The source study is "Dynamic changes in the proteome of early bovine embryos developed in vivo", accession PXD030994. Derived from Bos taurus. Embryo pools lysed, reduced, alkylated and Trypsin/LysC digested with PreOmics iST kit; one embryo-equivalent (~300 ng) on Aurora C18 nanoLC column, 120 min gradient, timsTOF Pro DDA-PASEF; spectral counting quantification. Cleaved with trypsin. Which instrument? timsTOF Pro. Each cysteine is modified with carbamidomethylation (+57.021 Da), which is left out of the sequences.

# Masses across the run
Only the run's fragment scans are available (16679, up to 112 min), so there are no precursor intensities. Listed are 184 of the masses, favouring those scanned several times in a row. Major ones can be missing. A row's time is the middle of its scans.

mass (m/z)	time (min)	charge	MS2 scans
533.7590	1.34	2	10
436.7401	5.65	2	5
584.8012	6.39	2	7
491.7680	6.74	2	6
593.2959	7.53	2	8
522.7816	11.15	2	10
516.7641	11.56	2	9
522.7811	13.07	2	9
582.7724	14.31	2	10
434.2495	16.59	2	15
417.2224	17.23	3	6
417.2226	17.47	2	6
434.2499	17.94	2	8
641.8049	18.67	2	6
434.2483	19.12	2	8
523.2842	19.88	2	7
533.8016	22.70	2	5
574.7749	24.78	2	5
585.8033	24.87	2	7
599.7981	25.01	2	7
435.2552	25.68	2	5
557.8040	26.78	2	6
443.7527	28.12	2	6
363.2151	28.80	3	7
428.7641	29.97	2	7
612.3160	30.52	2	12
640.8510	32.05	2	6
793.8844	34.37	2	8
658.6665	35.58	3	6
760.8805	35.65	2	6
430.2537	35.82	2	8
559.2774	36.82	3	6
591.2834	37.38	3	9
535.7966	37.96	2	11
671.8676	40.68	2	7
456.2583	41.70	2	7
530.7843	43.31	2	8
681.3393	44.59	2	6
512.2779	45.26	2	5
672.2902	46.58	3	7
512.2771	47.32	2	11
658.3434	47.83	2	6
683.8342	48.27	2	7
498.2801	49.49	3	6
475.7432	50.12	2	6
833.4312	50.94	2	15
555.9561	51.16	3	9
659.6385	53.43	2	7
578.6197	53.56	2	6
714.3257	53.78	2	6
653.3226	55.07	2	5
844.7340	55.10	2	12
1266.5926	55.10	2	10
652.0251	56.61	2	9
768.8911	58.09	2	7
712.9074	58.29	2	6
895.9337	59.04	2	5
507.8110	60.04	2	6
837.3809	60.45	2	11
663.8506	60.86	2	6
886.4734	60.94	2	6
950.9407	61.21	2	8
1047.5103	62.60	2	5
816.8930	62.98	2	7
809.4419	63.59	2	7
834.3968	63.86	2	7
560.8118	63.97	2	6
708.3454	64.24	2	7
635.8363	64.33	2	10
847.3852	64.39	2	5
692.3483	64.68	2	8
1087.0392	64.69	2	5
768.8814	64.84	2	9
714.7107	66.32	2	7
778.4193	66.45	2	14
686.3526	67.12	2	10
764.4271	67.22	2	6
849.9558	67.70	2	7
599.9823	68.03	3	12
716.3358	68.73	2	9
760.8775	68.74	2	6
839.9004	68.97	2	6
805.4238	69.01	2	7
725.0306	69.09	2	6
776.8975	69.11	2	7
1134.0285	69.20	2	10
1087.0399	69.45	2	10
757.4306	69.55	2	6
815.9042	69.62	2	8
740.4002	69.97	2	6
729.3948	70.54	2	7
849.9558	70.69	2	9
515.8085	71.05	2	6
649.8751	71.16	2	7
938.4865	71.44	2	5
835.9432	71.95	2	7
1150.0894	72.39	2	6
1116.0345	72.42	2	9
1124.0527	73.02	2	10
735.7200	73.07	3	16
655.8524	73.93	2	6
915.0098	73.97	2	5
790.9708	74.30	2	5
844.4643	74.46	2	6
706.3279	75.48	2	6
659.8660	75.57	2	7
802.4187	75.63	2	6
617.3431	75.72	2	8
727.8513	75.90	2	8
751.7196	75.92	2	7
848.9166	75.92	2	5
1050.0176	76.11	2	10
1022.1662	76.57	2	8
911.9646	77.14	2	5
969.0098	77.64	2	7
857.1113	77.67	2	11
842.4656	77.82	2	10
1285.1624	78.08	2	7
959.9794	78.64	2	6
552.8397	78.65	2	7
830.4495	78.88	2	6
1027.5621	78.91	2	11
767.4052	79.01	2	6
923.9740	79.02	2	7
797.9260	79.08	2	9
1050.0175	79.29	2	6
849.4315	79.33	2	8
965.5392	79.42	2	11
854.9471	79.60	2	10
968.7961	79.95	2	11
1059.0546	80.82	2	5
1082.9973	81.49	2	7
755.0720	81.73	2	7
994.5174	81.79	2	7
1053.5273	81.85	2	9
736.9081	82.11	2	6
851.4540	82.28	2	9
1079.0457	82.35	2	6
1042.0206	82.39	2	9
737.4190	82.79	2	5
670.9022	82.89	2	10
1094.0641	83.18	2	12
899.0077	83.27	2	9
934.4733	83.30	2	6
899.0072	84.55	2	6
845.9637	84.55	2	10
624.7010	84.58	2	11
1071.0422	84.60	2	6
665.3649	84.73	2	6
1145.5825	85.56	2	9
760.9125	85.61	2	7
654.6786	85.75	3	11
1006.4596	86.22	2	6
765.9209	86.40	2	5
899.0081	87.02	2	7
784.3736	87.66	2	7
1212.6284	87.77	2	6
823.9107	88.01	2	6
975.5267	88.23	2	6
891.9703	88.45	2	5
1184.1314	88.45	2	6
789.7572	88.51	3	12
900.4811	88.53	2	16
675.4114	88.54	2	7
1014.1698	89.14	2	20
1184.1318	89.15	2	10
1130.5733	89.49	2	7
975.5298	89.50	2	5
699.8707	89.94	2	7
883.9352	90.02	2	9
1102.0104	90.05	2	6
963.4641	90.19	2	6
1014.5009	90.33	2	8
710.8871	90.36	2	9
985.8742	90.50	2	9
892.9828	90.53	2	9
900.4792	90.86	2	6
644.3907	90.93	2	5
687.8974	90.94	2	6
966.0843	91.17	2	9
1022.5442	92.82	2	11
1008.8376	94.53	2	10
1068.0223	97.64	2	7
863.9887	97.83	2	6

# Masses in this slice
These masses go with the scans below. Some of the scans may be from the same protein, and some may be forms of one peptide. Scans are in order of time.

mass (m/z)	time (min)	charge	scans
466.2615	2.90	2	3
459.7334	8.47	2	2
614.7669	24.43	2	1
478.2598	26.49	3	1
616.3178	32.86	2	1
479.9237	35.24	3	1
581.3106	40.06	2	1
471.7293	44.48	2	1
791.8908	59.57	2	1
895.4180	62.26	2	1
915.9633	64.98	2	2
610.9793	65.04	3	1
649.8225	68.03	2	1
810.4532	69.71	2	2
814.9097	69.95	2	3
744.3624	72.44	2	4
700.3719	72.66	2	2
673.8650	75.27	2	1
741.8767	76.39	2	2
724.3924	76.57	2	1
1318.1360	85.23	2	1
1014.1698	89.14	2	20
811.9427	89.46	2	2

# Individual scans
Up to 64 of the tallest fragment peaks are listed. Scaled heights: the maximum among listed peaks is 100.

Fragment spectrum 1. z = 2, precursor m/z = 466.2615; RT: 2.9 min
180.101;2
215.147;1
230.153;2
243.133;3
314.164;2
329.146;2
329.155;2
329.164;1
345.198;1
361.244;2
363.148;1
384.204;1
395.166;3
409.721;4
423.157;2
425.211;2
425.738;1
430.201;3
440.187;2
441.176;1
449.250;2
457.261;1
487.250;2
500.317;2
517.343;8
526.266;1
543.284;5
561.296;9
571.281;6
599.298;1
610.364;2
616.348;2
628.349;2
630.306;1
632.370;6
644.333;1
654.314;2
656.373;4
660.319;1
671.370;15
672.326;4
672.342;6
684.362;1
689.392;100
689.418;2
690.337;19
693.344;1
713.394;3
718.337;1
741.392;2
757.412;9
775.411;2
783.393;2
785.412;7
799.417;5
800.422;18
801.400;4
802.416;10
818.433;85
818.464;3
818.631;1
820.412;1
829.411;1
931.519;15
Interpreted peaks: 361.244: y(3) +LTK, 517.343: y(4) +R, 632.370: y(5) +D, 689.392: y(6) +G, 345.198: y(6)^2, 818.433: y(7) +E, 409.721: y(7)^2, 243.133: b(2) +LE, 571.281: b(5) +GDR, 684.362: b(6) +L, 785.412: b(7) +T, 500.317: y(4)-NH3, 800.422: y(7)-H2O, 801.400: y(7)-NH3, 384.204: b(7)-H2O^2, 543.284: a(5), 656.373: a(6), 757.412: a(7), 457.261: precursor-H2O^2, 931.519: precursor, 329.155: int. GDR
Putative peptide: LEGDRLTK (prob. 99%)

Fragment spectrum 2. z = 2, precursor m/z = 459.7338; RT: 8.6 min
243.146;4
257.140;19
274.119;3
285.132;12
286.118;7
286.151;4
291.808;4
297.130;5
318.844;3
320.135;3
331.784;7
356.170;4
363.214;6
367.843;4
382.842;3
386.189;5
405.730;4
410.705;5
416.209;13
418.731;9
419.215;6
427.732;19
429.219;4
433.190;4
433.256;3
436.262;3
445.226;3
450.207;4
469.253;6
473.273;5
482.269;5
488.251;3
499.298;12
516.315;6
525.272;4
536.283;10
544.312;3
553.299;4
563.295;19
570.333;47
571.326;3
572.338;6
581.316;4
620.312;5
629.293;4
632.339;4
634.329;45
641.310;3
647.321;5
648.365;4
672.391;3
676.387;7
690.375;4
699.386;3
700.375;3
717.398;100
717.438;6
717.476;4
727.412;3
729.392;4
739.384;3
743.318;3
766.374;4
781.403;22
Interpreted peaks: 450.207: y(3) +M[+15.9949]QR, 563.295: y(4) +L, 634.329: y(5) +A, 781.403: y(6) +F, 285.132: b(2) +HF, 356.170: b(3) +A, 469.253: b(4) +L, 286.151: y(2)-NH3, 433.190: y(3)-NH3, 499.298: y(4)-CH4SO, 570.333: y(5)-CH4SO, 717.398: y(6)-CH4SO, 257.140: a(2), 427.732: precursor-CH4SO^2
Putative peptide: HFALM[+15.9949]QR (prob. 99%)

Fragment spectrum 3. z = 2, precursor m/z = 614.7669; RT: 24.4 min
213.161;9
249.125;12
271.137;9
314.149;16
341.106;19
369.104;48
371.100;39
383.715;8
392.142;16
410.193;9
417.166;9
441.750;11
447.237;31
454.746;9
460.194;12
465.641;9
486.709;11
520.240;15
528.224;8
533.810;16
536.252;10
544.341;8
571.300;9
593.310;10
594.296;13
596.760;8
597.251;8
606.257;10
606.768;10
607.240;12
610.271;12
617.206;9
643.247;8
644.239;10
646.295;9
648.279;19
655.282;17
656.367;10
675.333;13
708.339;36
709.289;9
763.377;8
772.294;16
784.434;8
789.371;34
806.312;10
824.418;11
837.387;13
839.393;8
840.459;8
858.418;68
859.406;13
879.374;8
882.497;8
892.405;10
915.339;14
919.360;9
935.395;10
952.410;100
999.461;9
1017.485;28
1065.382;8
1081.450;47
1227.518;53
Interpreted peaks: 447.237: y(3) +HYK, 594.296: y(4) +F, 708.339: y(5) +N, 837.387: y(6) +E, 952.410: y(7) +D, 1081.450: y(8) +E, 392.142: b(3) +FED, 919.360: b(7), 410.193: y(6)-H2O^2, 935.395: y(7)-NH3, 617.206: b(5)-H2O, 1065.382: b(8)-NH3, 249.125: a(2), 606.257: precursor-NH3^2
Putative peptide: FEDENFHYK (prob. 99%)

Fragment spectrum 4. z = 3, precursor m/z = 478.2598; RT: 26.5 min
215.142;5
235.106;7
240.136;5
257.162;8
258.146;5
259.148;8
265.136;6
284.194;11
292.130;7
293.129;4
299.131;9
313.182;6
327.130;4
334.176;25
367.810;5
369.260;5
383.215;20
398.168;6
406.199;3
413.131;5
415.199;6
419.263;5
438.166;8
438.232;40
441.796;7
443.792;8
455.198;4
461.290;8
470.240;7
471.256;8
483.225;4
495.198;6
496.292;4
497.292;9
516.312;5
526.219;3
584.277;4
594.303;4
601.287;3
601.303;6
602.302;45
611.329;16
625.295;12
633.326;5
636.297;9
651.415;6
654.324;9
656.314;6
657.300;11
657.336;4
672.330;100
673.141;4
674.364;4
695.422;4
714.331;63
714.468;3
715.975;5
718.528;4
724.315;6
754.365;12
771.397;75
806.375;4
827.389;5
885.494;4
Interpreted peaks: none
Putative peptide: unidentified

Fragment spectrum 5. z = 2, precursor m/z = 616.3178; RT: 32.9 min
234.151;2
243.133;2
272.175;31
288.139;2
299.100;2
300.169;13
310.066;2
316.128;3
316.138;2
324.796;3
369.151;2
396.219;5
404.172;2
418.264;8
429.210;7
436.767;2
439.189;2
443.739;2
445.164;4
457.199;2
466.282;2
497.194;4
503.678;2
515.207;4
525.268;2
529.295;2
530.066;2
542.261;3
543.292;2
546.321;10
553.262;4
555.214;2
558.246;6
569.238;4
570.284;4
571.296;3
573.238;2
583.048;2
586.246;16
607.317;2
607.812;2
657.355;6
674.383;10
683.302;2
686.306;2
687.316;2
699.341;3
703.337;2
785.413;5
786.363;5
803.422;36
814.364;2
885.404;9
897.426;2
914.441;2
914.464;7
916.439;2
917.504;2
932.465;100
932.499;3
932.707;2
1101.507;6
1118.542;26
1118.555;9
Interpreted peaks: 418.264: y(4), 546.321: y(5) +Q, 674.383: y(6) +Q, 803.422: y(7) +E, 932.465: y(8) +E, 1118.542: y(9) +W, 300.169: b(2) +LW, 429.210: b(3) +E, 558.246: b(4) +E, 686.306: b(5) +Q, 814.364: b(6) +Q, 885.404: b(7) +A, 529.295: y(5)-NH3, 657.355: y(6)-NH3, 785.413: y(7)-H2O, 1101.507: y(9)-NH3, 272.175: a(2), 607.317: precursor-H2O^2, 316.128: int. WE, 457.199: int. EQQA, 515.207: int. EEQQ
Putative peptide: LWEEQQAISK (prob. 99%)

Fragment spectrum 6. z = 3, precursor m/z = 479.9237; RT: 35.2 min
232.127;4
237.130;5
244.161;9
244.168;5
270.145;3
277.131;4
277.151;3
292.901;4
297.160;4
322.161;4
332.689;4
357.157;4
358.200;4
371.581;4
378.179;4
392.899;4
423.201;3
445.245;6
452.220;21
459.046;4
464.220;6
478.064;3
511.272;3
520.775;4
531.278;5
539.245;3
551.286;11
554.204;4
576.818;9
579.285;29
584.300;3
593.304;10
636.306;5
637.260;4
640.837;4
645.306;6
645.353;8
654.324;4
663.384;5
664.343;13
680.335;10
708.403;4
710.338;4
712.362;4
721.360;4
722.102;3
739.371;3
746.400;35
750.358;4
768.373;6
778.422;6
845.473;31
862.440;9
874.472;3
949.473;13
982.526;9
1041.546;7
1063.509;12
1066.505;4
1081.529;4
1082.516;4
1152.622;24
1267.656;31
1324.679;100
Interpreted peaks: 244.168: y(2) +PK, 358.200: y(3) +N, 445.245: y(4) +S, 645.353: y(6) +SI, 746.400: y(7) +T, 845.473: y(8) +V, 982.526: y(9) +H, 1152.622: y(11) +LG, 576.818: y(11)^2, 1267.656: y(12) +D, 1324.679: y(13) +G, 593.304: b(6), 297.160: b(6)^2, 511.272: y(10)-H2O^2, 654.324: y(13)-NH3^2, 862.440: b(9)-H2O
Putative peptide: IGDLGHVTSISNPK (prob. 99%)

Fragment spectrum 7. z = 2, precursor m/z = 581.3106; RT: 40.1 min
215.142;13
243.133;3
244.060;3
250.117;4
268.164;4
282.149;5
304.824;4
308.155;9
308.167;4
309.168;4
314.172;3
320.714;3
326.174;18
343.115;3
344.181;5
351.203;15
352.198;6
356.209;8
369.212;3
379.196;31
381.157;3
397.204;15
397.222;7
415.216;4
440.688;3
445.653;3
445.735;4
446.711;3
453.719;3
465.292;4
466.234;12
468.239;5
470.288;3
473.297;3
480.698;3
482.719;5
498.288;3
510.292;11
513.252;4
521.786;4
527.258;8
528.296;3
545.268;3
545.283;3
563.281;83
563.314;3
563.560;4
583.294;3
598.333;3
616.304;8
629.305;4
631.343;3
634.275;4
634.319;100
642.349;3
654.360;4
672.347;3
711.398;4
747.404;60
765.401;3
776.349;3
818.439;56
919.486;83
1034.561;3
Interpreted peaks: 379.196: y(3) +TMK, 466.234: y(4) +S, 563.281: y(5) +P, 282.149: y(5)^2, 634.319: y(6) +A, 747.404: y(7) +L, 818.439: y(8) +A, 919.486: y(9) +T, 243.133: b(2) +EI, 344.181: b(3) +T, 415.216: b(4) +A, 528.296: b(5) +L, 545.268: y(5)-H2O, 616.304: y(6)-H2O, 326.174: b(3)-H2O, 397.204: b(4)-H2O, 510.292: b(5)-H2O, 765.401: b(8)-H2O, 215.142: a(2), 369.212: int. LAPS
Putative peptide: EITALAPSTMK (prob. 99%)

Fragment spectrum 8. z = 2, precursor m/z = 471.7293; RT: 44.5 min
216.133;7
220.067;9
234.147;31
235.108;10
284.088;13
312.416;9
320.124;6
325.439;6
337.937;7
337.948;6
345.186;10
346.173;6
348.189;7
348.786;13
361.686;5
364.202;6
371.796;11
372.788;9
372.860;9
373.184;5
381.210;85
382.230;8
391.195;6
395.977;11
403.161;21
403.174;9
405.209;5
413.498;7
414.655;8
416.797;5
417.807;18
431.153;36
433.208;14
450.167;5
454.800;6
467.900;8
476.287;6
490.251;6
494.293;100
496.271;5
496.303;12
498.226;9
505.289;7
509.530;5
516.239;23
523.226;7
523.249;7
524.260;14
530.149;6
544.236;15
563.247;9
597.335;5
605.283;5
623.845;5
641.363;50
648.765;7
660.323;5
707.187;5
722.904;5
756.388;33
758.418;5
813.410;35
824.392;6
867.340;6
Interpreted peaks: 234.147: y(2) +SK, 381.210: y(3) +F, 494.293: y(4) +I, 641.363: y(5) +F, 756.388: y(6) +D, 813.410: y(7) +G, 216.133: y(2)-H2O, 476.287: y(4)-H2O, 284.088: b(3)-H2O, 431.153: b(4)-H2O, 544.236: b(5)-H2O, 235.108: int. FS, 320.124: int. GDF, 348.189: int. IFS, 433.208: int. GDFI, 523.249: int. DFIF
Putative peptide: EGDFIFSK (prob. 99%)

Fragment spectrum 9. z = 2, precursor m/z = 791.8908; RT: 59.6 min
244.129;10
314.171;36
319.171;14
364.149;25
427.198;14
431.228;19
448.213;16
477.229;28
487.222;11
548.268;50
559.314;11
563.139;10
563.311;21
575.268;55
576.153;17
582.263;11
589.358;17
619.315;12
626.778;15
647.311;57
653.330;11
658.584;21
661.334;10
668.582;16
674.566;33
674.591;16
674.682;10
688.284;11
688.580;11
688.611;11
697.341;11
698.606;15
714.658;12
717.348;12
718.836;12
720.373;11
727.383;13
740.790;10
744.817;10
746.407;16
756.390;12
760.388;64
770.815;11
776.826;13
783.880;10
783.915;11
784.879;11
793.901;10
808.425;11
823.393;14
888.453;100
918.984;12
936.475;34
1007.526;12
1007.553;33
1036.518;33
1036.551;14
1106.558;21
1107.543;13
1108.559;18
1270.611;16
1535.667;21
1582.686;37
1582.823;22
Interpreted peaks: 319.171: y(3) +SGR, 448.213: y(4) +E, 647.311: y(6) +AQ, 760.388: y(7) +L, 888.453: y(8) +Q, 1106.558: y(10) +AF, 314.171: b(3) +IAE, 477.229: b(4) +Y, 548.268: b(5) +A, 823.393: b(7) +FQ, 936.475: b(8) +L, 1007.526: b(9) +A, 364.149: int. AEY
Putative peptide: IAEYAFQLAQESGR (prob. 99%)

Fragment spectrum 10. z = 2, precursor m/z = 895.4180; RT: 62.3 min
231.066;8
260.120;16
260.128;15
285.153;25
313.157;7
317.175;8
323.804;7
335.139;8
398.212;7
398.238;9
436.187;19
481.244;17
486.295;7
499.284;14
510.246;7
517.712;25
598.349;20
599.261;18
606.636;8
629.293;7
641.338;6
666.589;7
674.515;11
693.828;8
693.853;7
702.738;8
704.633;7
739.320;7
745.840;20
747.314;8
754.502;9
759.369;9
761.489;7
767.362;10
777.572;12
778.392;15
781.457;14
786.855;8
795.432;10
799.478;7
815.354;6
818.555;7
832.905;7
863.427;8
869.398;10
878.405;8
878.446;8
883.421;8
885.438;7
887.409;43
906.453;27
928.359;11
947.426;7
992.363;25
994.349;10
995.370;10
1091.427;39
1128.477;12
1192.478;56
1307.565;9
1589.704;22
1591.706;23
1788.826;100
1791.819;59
Interpreted peaks: 599.261: y(5), 992.363: y(8) +DMM[+15.9949], 1091.427: y(9) +V, 1192.478: y(10) +T, 1589.704: y(14), 598.349: b(6), 928.359: y(8)-CH4SO, 1128.477: y(10)-CH4SO, 786.855: y(14)-NH3^2, 781.457: b(8)-NH3, 285.153: int. VGQ, 398.238: int. VGQI
Putative peptide: TVVGQITVDMM[+15.9949]YGGM[+15.9949]R (prob. 45%); TVVGQITVDM[+15.9949]MYGGM[+15.9949]R (prob. 40%)

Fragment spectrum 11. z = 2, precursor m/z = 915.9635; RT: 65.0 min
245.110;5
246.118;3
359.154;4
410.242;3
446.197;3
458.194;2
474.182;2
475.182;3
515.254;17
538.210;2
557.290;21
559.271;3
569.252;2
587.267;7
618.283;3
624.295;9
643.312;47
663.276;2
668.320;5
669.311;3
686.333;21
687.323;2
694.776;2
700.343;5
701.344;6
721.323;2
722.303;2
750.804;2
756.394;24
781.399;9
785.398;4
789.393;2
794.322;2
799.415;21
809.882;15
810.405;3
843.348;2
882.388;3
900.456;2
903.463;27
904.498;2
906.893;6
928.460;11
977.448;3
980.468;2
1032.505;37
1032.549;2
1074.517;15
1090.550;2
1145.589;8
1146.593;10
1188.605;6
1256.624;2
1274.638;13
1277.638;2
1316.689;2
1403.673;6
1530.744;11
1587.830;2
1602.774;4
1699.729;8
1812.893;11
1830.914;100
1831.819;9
Interpreted peaks: 245.110: y(2) +PE, 359.154: y(4) +GG, 515.254: y(5) +R, 643.312: y(6) +Q, 756.394: y(7) +I, 903.463: y(8) +F, 1032.505: y(9) +E, 1145.589: y(10) +I, 1274.638: y(11) +E, 1403.673: y(12) +E, 809.882: y(14)^2 +SQ, 557.290: b(5), 686.333: b(6) +E, 799.415: b(7) +I, 928.460: b(8) +E, 1188.605: b(10) +FI, 1256.624: y(11)-H2O, 668.320: b(6)-H2O, 669.311: b(6)-NH3, 781.399: b(7)-H2O, 785.398: b(14)-NH3^2, 900.456: a(8), 1830.914: precursor, 474.182: int. SQEE, 1146.593: y(10)+i
Putative peptide: LVSQEEIEFIQRGGPE (prob. 99%)

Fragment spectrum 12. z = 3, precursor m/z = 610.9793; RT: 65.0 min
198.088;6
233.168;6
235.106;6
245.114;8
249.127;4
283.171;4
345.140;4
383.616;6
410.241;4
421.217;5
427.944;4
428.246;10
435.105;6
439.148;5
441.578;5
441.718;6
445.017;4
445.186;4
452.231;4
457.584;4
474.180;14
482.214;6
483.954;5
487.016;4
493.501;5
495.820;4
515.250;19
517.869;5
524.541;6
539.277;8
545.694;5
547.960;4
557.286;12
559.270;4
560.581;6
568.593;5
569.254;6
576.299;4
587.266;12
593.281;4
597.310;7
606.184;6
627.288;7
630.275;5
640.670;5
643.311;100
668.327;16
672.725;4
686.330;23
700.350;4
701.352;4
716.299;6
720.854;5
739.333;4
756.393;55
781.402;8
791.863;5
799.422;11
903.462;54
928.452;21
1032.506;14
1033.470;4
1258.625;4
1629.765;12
Same neutral mass as scan 11, at another charge and at about the same time. The peaks in common include that scan's b(7), b(8), y(2), y(5), y(6), y(7), y(8) and y(9).
Interpreted peaks: 245.114: y(2) +PE, 515.250: y(5) +RGG, 643.311: y(6) +Q, 756.393: y(7) +I, 903.462: y(8) +F, 452.231: y(8)^2, 1032.506: y(9) +E, 428.246: b(4), 557.286: b(5) +E, 686.330: b(6) +E, 799.422: b(7) +I, 928.452: b(8) +E, 249.127: y(5)-H2O^2, 410.241: b(4)-H2O, 539.277: b(5)-H2O, 668.327: b(6)-H2O, 781.402: b(7)-H2O, 345.140: int. SQE, 474.180: int. SQEE
Putative peptide: LVSQEEIEFIQRGGPE (prob. 99%)

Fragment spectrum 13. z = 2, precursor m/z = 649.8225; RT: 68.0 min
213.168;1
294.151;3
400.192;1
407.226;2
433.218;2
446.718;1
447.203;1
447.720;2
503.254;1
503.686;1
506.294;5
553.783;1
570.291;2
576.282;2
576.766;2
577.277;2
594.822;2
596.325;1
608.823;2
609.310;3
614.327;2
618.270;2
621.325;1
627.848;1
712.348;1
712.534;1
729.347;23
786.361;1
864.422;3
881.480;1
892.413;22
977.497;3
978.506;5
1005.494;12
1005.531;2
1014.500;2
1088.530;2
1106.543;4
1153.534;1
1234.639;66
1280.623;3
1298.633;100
Interpreted peaks: 294.151: y(2) +M[+15.9949]K, 407.226: y(3) +L, 570.291: y(4) +Y, 786.361: y(6) +TD, 1014.500: y(8) +DL, 400.192: b(4), 614.327: b(6) +LT, 729.347: b(7) +D, 892.413: b(8) +Y, 446.718: b(8)^2, 1005.494: b(9) +L, 503.254: b(9)^2, 576.766: b(10)^2 +M[+15.9949], 506.294: y(4)-CH4SO, 1153.534: y(9)-NH3, 577.277: y(9)-NH3^2, 596.325: b(6)-H2O, 1088.530: b(10)-CH4SO, 864.422: a(8), 977.497: a(9), 1298.633: precursor
Putative peptide: AGRDLTDYLM[+15.9949]K (prob. 99%)

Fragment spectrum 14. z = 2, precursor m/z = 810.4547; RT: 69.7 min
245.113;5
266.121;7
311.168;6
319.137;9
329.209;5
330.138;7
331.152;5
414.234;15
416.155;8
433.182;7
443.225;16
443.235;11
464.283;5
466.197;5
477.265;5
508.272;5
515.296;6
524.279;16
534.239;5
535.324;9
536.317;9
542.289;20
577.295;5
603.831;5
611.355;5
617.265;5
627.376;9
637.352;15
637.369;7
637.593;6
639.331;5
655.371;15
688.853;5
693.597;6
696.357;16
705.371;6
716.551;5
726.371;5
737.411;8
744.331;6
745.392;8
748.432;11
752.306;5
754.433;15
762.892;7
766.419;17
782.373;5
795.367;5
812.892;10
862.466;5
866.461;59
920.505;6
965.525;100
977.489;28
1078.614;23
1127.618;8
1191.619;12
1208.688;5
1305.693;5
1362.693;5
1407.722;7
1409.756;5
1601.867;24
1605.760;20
Interpreted peaks: 464.283: y(4), 535.324: y(5) +A, 866.461: y(8) +TTE, 965.525: y(9) +V, 1078.614: y(10) +L, 603.831: y(11)^2 +Q, 1407.722: y(13) +NS, 414.234: b(4), 542.289: b(5) +Q, 655.371: b(6) +L, 754.433: b(7) +V, 745.392: y(14)-NH3^2, 524.279: b(5)-H2O, 637.369: b(6)-H2O, 737.411: b(7)-NH3, 627.376: a(6), 330.138: int. NSQ, 443.225: int. NSQL
Putative peptide: LVNSQLVTTEAGFLK (prob. 99%)

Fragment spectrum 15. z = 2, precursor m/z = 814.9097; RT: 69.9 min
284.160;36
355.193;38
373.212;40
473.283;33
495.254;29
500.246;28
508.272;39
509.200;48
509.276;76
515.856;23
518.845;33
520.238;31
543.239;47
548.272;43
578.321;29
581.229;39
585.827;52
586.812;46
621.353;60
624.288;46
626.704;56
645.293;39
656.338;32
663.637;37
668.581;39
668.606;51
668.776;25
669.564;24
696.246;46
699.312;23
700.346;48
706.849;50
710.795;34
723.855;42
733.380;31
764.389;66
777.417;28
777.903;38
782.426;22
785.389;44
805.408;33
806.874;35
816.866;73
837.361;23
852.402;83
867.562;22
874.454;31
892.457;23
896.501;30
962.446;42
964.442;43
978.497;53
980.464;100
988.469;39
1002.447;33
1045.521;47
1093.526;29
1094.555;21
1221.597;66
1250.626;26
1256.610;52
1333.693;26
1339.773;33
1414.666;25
Interpreted peaks: 495.254: y(4), 624.288: y(5) +E, 852.402: y(7) +DI, 980.464: y(8) +Q, 1256.610: y(10) +YL, 1414.666: y(12) +SA, 373.212: b(4), 777.417: b(7) +YLQ, 892.457: b(8) +D, 962.446: y(8)-H2O, 284.160: b(3)-H2O, 355.193: b(4)-H2O, 520.238: int. YLQD
Putative peptide: ITSAYLQDIENAYK (prob. 99%)

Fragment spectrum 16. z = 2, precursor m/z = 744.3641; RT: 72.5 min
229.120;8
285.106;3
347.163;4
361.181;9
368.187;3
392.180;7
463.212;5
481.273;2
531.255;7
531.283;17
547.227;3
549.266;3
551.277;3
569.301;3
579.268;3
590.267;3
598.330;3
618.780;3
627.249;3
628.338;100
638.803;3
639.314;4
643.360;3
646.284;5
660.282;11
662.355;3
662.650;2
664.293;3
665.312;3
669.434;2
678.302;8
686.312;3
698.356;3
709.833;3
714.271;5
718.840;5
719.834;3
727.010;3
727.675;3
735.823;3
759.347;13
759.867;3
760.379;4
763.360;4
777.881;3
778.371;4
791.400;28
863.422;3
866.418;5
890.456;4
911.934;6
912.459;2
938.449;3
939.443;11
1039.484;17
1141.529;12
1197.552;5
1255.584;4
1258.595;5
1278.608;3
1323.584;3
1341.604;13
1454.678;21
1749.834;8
Interpreted peaks: none
Putative peptide: unidentified

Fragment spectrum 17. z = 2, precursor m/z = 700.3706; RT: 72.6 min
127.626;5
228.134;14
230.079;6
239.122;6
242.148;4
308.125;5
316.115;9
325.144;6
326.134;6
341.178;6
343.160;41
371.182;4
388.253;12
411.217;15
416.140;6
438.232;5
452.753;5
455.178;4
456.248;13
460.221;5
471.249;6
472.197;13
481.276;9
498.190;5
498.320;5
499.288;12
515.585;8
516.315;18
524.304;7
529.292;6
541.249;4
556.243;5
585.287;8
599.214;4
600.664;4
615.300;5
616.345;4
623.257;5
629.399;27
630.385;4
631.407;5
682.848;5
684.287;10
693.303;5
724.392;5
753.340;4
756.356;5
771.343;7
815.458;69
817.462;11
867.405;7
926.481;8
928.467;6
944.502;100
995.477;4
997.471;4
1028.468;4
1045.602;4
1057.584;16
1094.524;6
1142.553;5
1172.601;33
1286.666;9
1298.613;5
Interpreted peaks: 815.458: y(7), 944.502: y(8) +E, 1057.584: y(9) +L, 1286.666: y(11) +ND, 228.134: b(2) +LN, 343.160: b(3) +D, 456.248: b(4) +L, 585.287: b(5) +E, 325.144: b(3)-H2O, 326.134: b(3)-NH3, 438.232: b(4)-H2O, 242.148: int. LQ
Putative peptide: LNDLEEALQKAR (prob. 90%)

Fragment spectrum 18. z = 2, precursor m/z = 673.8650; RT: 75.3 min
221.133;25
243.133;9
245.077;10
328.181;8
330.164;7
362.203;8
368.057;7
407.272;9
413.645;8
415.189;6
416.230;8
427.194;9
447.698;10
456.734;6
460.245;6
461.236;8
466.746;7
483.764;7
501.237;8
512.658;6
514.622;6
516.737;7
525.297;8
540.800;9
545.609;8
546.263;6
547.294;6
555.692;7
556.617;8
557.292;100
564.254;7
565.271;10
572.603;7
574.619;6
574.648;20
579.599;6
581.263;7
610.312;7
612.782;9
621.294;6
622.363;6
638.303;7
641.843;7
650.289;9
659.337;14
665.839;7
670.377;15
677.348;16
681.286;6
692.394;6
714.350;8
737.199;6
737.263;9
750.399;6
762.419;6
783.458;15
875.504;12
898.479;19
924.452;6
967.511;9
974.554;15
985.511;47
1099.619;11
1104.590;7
Interpreted peaks: 460.245: y(4), 557.292: y(5) +P, 670.377: y(6) +L, 783.458: y(7) +L, 898.479: y(8) +D, 985.511: y(9) +S, 362.203: b(3) +TFI, 677.348: b(6) +SDL, 967.511: y(9)-H2O, 540.800: y(10)-H2O^2, 546.263: b(5)-H2O, 659.337: b(6)-H2O, 221.133: a(2)
Putative peptide: TFISDLLPPTDK (prob. 99%)

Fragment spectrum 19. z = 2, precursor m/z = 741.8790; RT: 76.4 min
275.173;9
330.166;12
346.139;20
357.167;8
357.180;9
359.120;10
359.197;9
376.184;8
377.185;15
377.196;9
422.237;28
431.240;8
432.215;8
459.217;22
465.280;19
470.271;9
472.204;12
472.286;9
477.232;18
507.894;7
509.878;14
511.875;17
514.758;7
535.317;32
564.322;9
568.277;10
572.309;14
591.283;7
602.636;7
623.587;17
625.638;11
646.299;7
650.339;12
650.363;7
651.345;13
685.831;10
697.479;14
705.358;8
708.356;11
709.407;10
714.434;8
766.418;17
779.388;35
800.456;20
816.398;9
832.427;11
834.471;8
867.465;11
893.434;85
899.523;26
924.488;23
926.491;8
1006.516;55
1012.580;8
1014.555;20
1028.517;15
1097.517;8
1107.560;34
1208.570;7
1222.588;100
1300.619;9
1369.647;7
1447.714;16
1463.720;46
Interpreted peaks: 275.173: y(2) +QK, 422.237: y(3) +F, 535.317: y(4) +L, 650.339: y(5) +D, 779.388: y(6) +E, 893.434: y(7) +N, 1006.516: y(8) +L, 1107.560: y(9) +T, 1222.588: y(10) +D, 1369.647: y(11) +F, 376.184: b(3) +LFD, 477.232: b(4) +T, 1208.570: b(10), 459.217: b(4)-H2O, 572.309: b(5)-H2O, 330.166: int. DTL, 359.120: int. NED, 472.204: int. LNED
Putative peptide: LFDTLNEDLFQK (prob. 99%)
Probable second peptide in the scan: ELNLDVSIQLPSR (2+), giving 472.286: y(4), 800.456: y(7), 899.523: y(8), 1014.555: y(9)

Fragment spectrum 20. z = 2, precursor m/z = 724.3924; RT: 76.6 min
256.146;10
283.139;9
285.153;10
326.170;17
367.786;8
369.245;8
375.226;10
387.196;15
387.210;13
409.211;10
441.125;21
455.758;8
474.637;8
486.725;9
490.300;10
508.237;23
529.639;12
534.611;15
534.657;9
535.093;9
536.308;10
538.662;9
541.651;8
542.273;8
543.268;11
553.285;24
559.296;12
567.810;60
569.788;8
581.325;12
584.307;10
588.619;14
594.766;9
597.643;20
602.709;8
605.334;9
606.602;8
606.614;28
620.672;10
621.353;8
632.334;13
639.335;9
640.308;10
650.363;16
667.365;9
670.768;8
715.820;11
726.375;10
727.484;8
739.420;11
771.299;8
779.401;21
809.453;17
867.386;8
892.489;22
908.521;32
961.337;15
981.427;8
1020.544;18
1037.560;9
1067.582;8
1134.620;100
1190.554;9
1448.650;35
Interpreted peaks: 809.453: y(7), 908.521: y(8) +V, 1037.560: y(9) +E, 1134.620: y(10) +P, 567.810: y(10)^2, 632.334: y(11)^2 +E, 639.335: b(6), 650.363: y(5)-NH3, 1020.544: y(9)-NH3, 559.296: y(10)-NH3^2, 326.170: int. PEV, 581.325: int. PEVAAL
Putative peptide: ALEPEVAALYFPK (prob. 90%)

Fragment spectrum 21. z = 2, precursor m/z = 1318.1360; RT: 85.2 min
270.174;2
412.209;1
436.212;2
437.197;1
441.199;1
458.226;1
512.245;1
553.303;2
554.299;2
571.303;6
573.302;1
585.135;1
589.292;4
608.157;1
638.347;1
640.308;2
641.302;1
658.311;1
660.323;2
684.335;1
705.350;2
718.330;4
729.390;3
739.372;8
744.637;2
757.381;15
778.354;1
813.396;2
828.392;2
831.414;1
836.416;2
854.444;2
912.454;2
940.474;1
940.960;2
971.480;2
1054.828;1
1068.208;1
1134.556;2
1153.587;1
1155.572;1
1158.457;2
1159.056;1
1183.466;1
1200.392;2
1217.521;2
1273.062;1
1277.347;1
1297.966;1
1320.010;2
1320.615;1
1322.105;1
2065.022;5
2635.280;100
Interpreted peaks: 589.292: y(6), 718.330: y(7) +E, 831.414: y(8) +L, 2065.022: y(20), 1153.587: y(22)^2 +QL, 458.226: b(4), 571.303: b(5) +L, 757.381: b(6) +W, 854.444: b(7) +P, 813.396: y(8)-H2O, 441.199: b(4)-NH3, 553.303: b(5)-H2O, 739.372: b(6)-H2O, 836.416: b(7)-H2O, 1134.556: b(11)-H2O, 729.390: a(6), 2635.280: precursor
Putative peptide: ETVQLWPGPSGYSSLTTLEGNVDGK (prob. 90%)

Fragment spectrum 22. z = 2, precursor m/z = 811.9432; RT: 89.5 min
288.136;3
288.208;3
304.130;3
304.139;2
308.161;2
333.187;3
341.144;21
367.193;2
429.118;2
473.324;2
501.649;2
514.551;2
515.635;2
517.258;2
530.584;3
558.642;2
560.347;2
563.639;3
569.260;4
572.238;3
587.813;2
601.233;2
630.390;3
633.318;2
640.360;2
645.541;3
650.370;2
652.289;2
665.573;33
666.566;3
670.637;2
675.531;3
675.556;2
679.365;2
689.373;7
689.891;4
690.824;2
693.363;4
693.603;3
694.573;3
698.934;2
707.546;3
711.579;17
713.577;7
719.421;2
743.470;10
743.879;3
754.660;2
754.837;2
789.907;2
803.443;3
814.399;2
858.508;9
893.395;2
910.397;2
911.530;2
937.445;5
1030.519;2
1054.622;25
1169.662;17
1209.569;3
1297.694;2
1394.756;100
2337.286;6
Interpreted peaks: 288.208: y(2) +LR, 630.390: y(6), 743.470: y(7) +L, 858.508: y(8) +D, 1054.622: y(10) +PV, 1169.662: y(11) +D, 1297.694: y(12) +Q, 1394.756: y(13) +P, 569.260: b(5), 640.360: y(12)-H2O^2, 689.373: y(13)-NH3^2, 308.161: b(3)-H2O, 803.443: precursor-NH3^2, 341.144: int. PQD, 652.289: int. PQDPVD
Putative peptide: DLPQDPVDLASLALR (prob. 99%)

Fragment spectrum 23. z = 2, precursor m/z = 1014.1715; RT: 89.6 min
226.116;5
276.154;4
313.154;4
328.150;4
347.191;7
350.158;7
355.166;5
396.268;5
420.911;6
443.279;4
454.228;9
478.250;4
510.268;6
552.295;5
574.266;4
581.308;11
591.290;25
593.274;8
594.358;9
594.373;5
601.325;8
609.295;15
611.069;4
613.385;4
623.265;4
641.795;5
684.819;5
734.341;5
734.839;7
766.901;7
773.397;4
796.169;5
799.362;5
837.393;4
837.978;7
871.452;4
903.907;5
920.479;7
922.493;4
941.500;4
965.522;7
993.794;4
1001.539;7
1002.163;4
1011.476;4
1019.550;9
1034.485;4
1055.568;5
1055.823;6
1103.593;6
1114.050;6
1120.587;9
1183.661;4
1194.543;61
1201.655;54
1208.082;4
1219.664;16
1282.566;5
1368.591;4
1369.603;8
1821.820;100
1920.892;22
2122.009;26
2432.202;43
Interpreted peaks: none
Putative peptide: no peptide assigned

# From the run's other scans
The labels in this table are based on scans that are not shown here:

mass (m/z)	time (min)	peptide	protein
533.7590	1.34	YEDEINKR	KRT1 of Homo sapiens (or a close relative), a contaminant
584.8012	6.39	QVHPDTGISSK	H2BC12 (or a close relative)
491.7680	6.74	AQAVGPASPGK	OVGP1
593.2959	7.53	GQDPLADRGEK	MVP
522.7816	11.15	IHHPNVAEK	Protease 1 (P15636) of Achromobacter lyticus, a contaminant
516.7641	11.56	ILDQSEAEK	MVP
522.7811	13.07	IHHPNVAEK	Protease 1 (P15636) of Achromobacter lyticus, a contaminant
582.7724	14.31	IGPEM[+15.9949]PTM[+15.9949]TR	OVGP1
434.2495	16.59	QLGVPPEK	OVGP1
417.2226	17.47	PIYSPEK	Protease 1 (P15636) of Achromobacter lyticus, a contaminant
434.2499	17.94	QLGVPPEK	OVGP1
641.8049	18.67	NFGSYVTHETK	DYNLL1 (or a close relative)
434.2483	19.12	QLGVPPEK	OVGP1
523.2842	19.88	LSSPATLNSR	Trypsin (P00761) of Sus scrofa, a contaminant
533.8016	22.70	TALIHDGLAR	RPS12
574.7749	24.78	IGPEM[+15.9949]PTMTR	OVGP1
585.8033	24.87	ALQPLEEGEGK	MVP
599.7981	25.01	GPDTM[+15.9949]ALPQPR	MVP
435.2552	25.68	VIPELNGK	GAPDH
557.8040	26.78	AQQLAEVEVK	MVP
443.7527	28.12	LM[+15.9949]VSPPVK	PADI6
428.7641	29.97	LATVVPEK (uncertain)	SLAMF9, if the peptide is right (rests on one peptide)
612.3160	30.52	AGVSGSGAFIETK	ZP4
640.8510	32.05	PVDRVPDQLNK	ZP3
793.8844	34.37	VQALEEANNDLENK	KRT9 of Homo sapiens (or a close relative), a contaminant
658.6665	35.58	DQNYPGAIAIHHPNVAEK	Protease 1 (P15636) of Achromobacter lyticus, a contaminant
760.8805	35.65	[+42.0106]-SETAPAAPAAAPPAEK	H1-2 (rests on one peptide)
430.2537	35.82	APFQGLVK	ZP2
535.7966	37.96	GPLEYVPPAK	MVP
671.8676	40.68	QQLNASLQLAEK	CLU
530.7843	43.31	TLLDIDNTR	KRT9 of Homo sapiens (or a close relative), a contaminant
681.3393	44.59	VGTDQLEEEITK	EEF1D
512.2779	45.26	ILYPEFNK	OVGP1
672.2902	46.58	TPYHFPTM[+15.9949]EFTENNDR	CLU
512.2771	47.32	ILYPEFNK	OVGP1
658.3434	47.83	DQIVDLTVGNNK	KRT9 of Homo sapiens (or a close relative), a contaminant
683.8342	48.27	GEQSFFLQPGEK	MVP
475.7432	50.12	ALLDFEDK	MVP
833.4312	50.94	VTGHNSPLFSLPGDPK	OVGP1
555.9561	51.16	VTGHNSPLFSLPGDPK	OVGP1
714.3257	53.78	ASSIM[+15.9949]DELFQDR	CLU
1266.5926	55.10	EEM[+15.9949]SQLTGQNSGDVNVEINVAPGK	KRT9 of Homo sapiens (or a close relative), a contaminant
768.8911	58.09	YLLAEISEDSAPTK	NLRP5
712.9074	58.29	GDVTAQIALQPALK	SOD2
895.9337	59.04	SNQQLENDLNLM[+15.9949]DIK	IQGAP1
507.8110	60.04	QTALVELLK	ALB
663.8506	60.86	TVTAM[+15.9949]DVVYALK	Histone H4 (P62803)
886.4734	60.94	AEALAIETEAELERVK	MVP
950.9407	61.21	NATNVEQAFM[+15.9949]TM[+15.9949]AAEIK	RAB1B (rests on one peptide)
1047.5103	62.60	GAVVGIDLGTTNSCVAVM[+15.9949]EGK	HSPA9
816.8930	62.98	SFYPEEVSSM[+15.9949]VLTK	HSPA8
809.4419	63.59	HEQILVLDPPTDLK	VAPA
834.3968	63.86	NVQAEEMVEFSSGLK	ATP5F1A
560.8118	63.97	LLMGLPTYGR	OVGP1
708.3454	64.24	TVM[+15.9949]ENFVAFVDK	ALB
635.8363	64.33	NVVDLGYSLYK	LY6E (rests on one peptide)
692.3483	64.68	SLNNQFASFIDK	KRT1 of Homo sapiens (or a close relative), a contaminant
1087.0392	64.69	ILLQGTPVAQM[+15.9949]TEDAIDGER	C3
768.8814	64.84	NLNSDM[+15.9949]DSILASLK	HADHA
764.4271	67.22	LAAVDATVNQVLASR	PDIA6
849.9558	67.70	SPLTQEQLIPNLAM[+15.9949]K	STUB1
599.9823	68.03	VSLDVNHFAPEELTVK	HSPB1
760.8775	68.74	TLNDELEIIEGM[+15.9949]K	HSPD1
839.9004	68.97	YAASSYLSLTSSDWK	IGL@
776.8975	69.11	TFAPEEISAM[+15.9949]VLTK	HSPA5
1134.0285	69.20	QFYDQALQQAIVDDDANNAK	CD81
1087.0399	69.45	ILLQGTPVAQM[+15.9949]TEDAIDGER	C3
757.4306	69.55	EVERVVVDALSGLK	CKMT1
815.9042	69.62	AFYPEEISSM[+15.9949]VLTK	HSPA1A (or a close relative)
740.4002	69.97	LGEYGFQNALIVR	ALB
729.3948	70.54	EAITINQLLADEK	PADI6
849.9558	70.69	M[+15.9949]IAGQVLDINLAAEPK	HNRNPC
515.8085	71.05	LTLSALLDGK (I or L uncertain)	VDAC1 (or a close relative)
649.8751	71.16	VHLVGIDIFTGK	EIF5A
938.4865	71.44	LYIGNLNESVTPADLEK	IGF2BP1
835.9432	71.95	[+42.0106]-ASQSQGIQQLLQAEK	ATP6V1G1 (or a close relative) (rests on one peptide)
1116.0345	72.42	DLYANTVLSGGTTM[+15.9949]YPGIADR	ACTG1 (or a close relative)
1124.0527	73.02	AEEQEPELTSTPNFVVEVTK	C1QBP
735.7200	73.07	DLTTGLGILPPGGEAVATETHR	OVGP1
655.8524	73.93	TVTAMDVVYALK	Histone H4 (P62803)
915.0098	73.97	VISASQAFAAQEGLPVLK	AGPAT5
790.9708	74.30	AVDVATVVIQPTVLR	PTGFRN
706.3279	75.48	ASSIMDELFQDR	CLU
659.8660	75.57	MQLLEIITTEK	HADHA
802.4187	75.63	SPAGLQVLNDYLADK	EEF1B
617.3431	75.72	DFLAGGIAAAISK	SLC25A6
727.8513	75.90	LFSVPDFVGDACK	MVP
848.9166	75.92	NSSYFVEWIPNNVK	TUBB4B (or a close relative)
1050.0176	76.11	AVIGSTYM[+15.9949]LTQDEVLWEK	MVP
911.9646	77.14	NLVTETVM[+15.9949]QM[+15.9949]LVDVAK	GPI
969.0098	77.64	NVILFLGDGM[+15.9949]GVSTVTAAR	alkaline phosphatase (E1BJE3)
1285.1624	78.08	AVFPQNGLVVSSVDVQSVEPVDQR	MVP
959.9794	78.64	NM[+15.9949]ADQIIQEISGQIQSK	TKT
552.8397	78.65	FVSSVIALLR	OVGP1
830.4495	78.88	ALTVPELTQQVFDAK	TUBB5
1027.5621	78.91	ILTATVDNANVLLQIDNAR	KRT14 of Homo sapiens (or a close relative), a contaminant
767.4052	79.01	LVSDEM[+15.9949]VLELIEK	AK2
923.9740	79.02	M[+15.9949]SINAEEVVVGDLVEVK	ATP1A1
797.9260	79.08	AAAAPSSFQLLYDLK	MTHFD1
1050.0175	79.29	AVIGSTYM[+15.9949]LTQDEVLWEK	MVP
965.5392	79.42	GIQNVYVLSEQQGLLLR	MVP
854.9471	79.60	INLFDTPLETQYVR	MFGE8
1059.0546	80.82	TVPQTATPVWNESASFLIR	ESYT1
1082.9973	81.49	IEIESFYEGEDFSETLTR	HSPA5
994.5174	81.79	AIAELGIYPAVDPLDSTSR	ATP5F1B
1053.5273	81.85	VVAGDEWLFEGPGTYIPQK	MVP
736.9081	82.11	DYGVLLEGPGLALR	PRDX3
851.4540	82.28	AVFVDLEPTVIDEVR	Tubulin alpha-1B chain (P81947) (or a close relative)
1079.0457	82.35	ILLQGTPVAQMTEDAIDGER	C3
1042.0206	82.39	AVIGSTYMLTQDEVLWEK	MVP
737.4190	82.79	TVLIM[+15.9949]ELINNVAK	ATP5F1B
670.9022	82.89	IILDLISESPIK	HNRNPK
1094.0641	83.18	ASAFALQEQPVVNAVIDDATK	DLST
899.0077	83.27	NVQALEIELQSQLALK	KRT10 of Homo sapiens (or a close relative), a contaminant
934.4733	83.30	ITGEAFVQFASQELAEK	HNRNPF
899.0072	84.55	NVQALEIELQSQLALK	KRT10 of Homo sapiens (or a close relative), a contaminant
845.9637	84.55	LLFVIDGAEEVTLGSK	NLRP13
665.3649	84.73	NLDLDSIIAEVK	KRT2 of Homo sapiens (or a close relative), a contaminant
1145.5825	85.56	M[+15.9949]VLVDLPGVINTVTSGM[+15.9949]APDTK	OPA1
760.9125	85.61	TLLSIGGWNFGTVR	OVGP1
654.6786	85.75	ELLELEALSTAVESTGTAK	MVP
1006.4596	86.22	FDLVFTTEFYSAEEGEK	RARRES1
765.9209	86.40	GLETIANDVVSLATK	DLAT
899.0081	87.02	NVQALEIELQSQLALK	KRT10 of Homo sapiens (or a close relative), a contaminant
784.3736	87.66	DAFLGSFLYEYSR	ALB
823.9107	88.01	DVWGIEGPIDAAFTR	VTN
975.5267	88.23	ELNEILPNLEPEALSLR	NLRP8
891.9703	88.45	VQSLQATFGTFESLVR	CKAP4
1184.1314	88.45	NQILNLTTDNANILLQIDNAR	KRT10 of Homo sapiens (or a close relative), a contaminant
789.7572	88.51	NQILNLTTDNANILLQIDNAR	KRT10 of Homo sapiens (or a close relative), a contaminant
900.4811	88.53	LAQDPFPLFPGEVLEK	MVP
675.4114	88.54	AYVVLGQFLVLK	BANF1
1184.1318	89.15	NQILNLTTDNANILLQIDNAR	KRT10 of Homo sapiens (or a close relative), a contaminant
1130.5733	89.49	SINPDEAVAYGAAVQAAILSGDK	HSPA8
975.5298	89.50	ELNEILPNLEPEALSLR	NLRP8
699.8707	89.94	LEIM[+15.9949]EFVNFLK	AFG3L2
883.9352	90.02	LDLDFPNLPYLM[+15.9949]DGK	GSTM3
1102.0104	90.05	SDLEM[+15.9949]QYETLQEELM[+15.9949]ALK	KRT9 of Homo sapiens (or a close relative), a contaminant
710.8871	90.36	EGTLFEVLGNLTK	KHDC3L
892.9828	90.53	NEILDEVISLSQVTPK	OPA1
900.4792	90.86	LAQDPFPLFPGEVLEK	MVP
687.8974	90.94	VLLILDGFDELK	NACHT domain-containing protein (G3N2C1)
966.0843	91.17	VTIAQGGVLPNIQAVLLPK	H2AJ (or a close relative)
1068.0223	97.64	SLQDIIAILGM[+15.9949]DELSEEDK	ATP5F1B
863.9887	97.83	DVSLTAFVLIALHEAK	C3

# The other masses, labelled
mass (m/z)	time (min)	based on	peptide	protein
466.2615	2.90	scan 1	LEGDRLTK	C3
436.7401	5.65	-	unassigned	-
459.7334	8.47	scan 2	HFALM[+15.9949]QR	VTN
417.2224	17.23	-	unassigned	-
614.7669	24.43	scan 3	FEDENFHYK	PPID
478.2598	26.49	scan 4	unassigned	-
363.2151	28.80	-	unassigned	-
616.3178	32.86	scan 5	LWEEQQAISK	PRKCSH
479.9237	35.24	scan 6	IGDLGHVTSISNPK	WEE2
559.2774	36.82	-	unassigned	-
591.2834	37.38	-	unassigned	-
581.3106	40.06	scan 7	EITALAPSTMK	ACTG1 (or a close relative)
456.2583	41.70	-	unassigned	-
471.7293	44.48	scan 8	EGDFIFSK	PTGFRN
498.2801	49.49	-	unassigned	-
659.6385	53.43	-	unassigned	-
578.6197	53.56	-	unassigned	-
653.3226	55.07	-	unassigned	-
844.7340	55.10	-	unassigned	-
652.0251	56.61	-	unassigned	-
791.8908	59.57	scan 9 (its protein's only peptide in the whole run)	IAEYAFQLAQESGR	IDH3G (rests on one peptide)
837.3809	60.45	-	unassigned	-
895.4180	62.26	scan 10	TVVGQITVDMM[+15.9949]YGGM[+15.9949]R (site uncertain)	CS
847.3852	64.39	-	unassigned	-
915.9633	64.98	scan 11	LVSQEEIEFIQRGGPE	KGD4
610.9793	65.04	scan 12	LVSQEEIEFIQRGGPE	KGD4
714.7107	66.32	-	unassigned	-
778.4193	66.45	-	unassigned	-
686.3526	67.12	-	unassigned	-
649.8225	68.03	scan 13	AGRDLTDYLM[+15.9949]K	ACTG1 (or a close relative)
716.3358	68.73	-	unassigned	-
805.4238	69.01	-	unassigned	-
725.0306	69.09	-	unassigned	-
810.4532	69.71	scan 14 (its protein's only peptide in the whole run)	LVNSQLVTTEAGFLK	St6 Gal I (rests on one peptide)
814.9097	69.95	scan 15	ITSAYLQDIENAYK	NDUFA10
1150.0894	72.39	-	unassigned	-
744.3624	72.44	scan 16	unassigned	-
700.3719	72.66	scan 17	LNDLEEALQKAR	KRT2 (or a close relative)
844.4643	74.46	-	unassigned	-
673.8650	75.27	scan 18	TFISDLLPPTDK	HEATR3
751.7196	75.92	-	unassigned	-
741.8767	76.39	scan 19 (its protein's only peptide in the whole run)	LFDTLNEDLFQK	HSPA13 (rests on one peptide)
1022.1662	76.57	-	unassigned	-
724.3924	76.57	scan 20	ALEPEVAALYFPK	LPIN2
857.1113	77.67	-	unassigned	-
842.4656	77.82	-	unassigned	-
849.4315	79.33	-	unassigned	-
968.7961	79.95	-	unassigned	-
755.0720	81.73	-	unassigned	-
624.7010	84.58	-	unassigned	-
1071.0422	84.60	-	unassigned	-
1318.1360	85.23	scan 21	ETVQLWPGPSGYSSLTTLEGNVDGK	NEU1
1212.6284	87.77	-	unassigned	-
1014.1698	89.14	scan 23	unassigned	-
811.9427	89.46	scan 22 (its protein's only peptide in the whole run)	DLPQDPVDLASLALR	ECSIT (rests on one peptide)
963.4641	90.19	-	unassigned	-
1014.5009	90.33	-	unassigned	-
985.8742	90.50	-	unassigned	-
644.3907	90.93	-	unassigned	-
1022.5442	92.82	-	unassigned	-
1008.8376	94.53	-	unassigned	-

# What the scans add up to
- Scans 7 and 13: 2 peptides of Actin, cytoplasmic 2 (ACTG1, P63258). These scans cover residues 181-191 and 316-326 of its 375 residues. Each could also come from a close relative.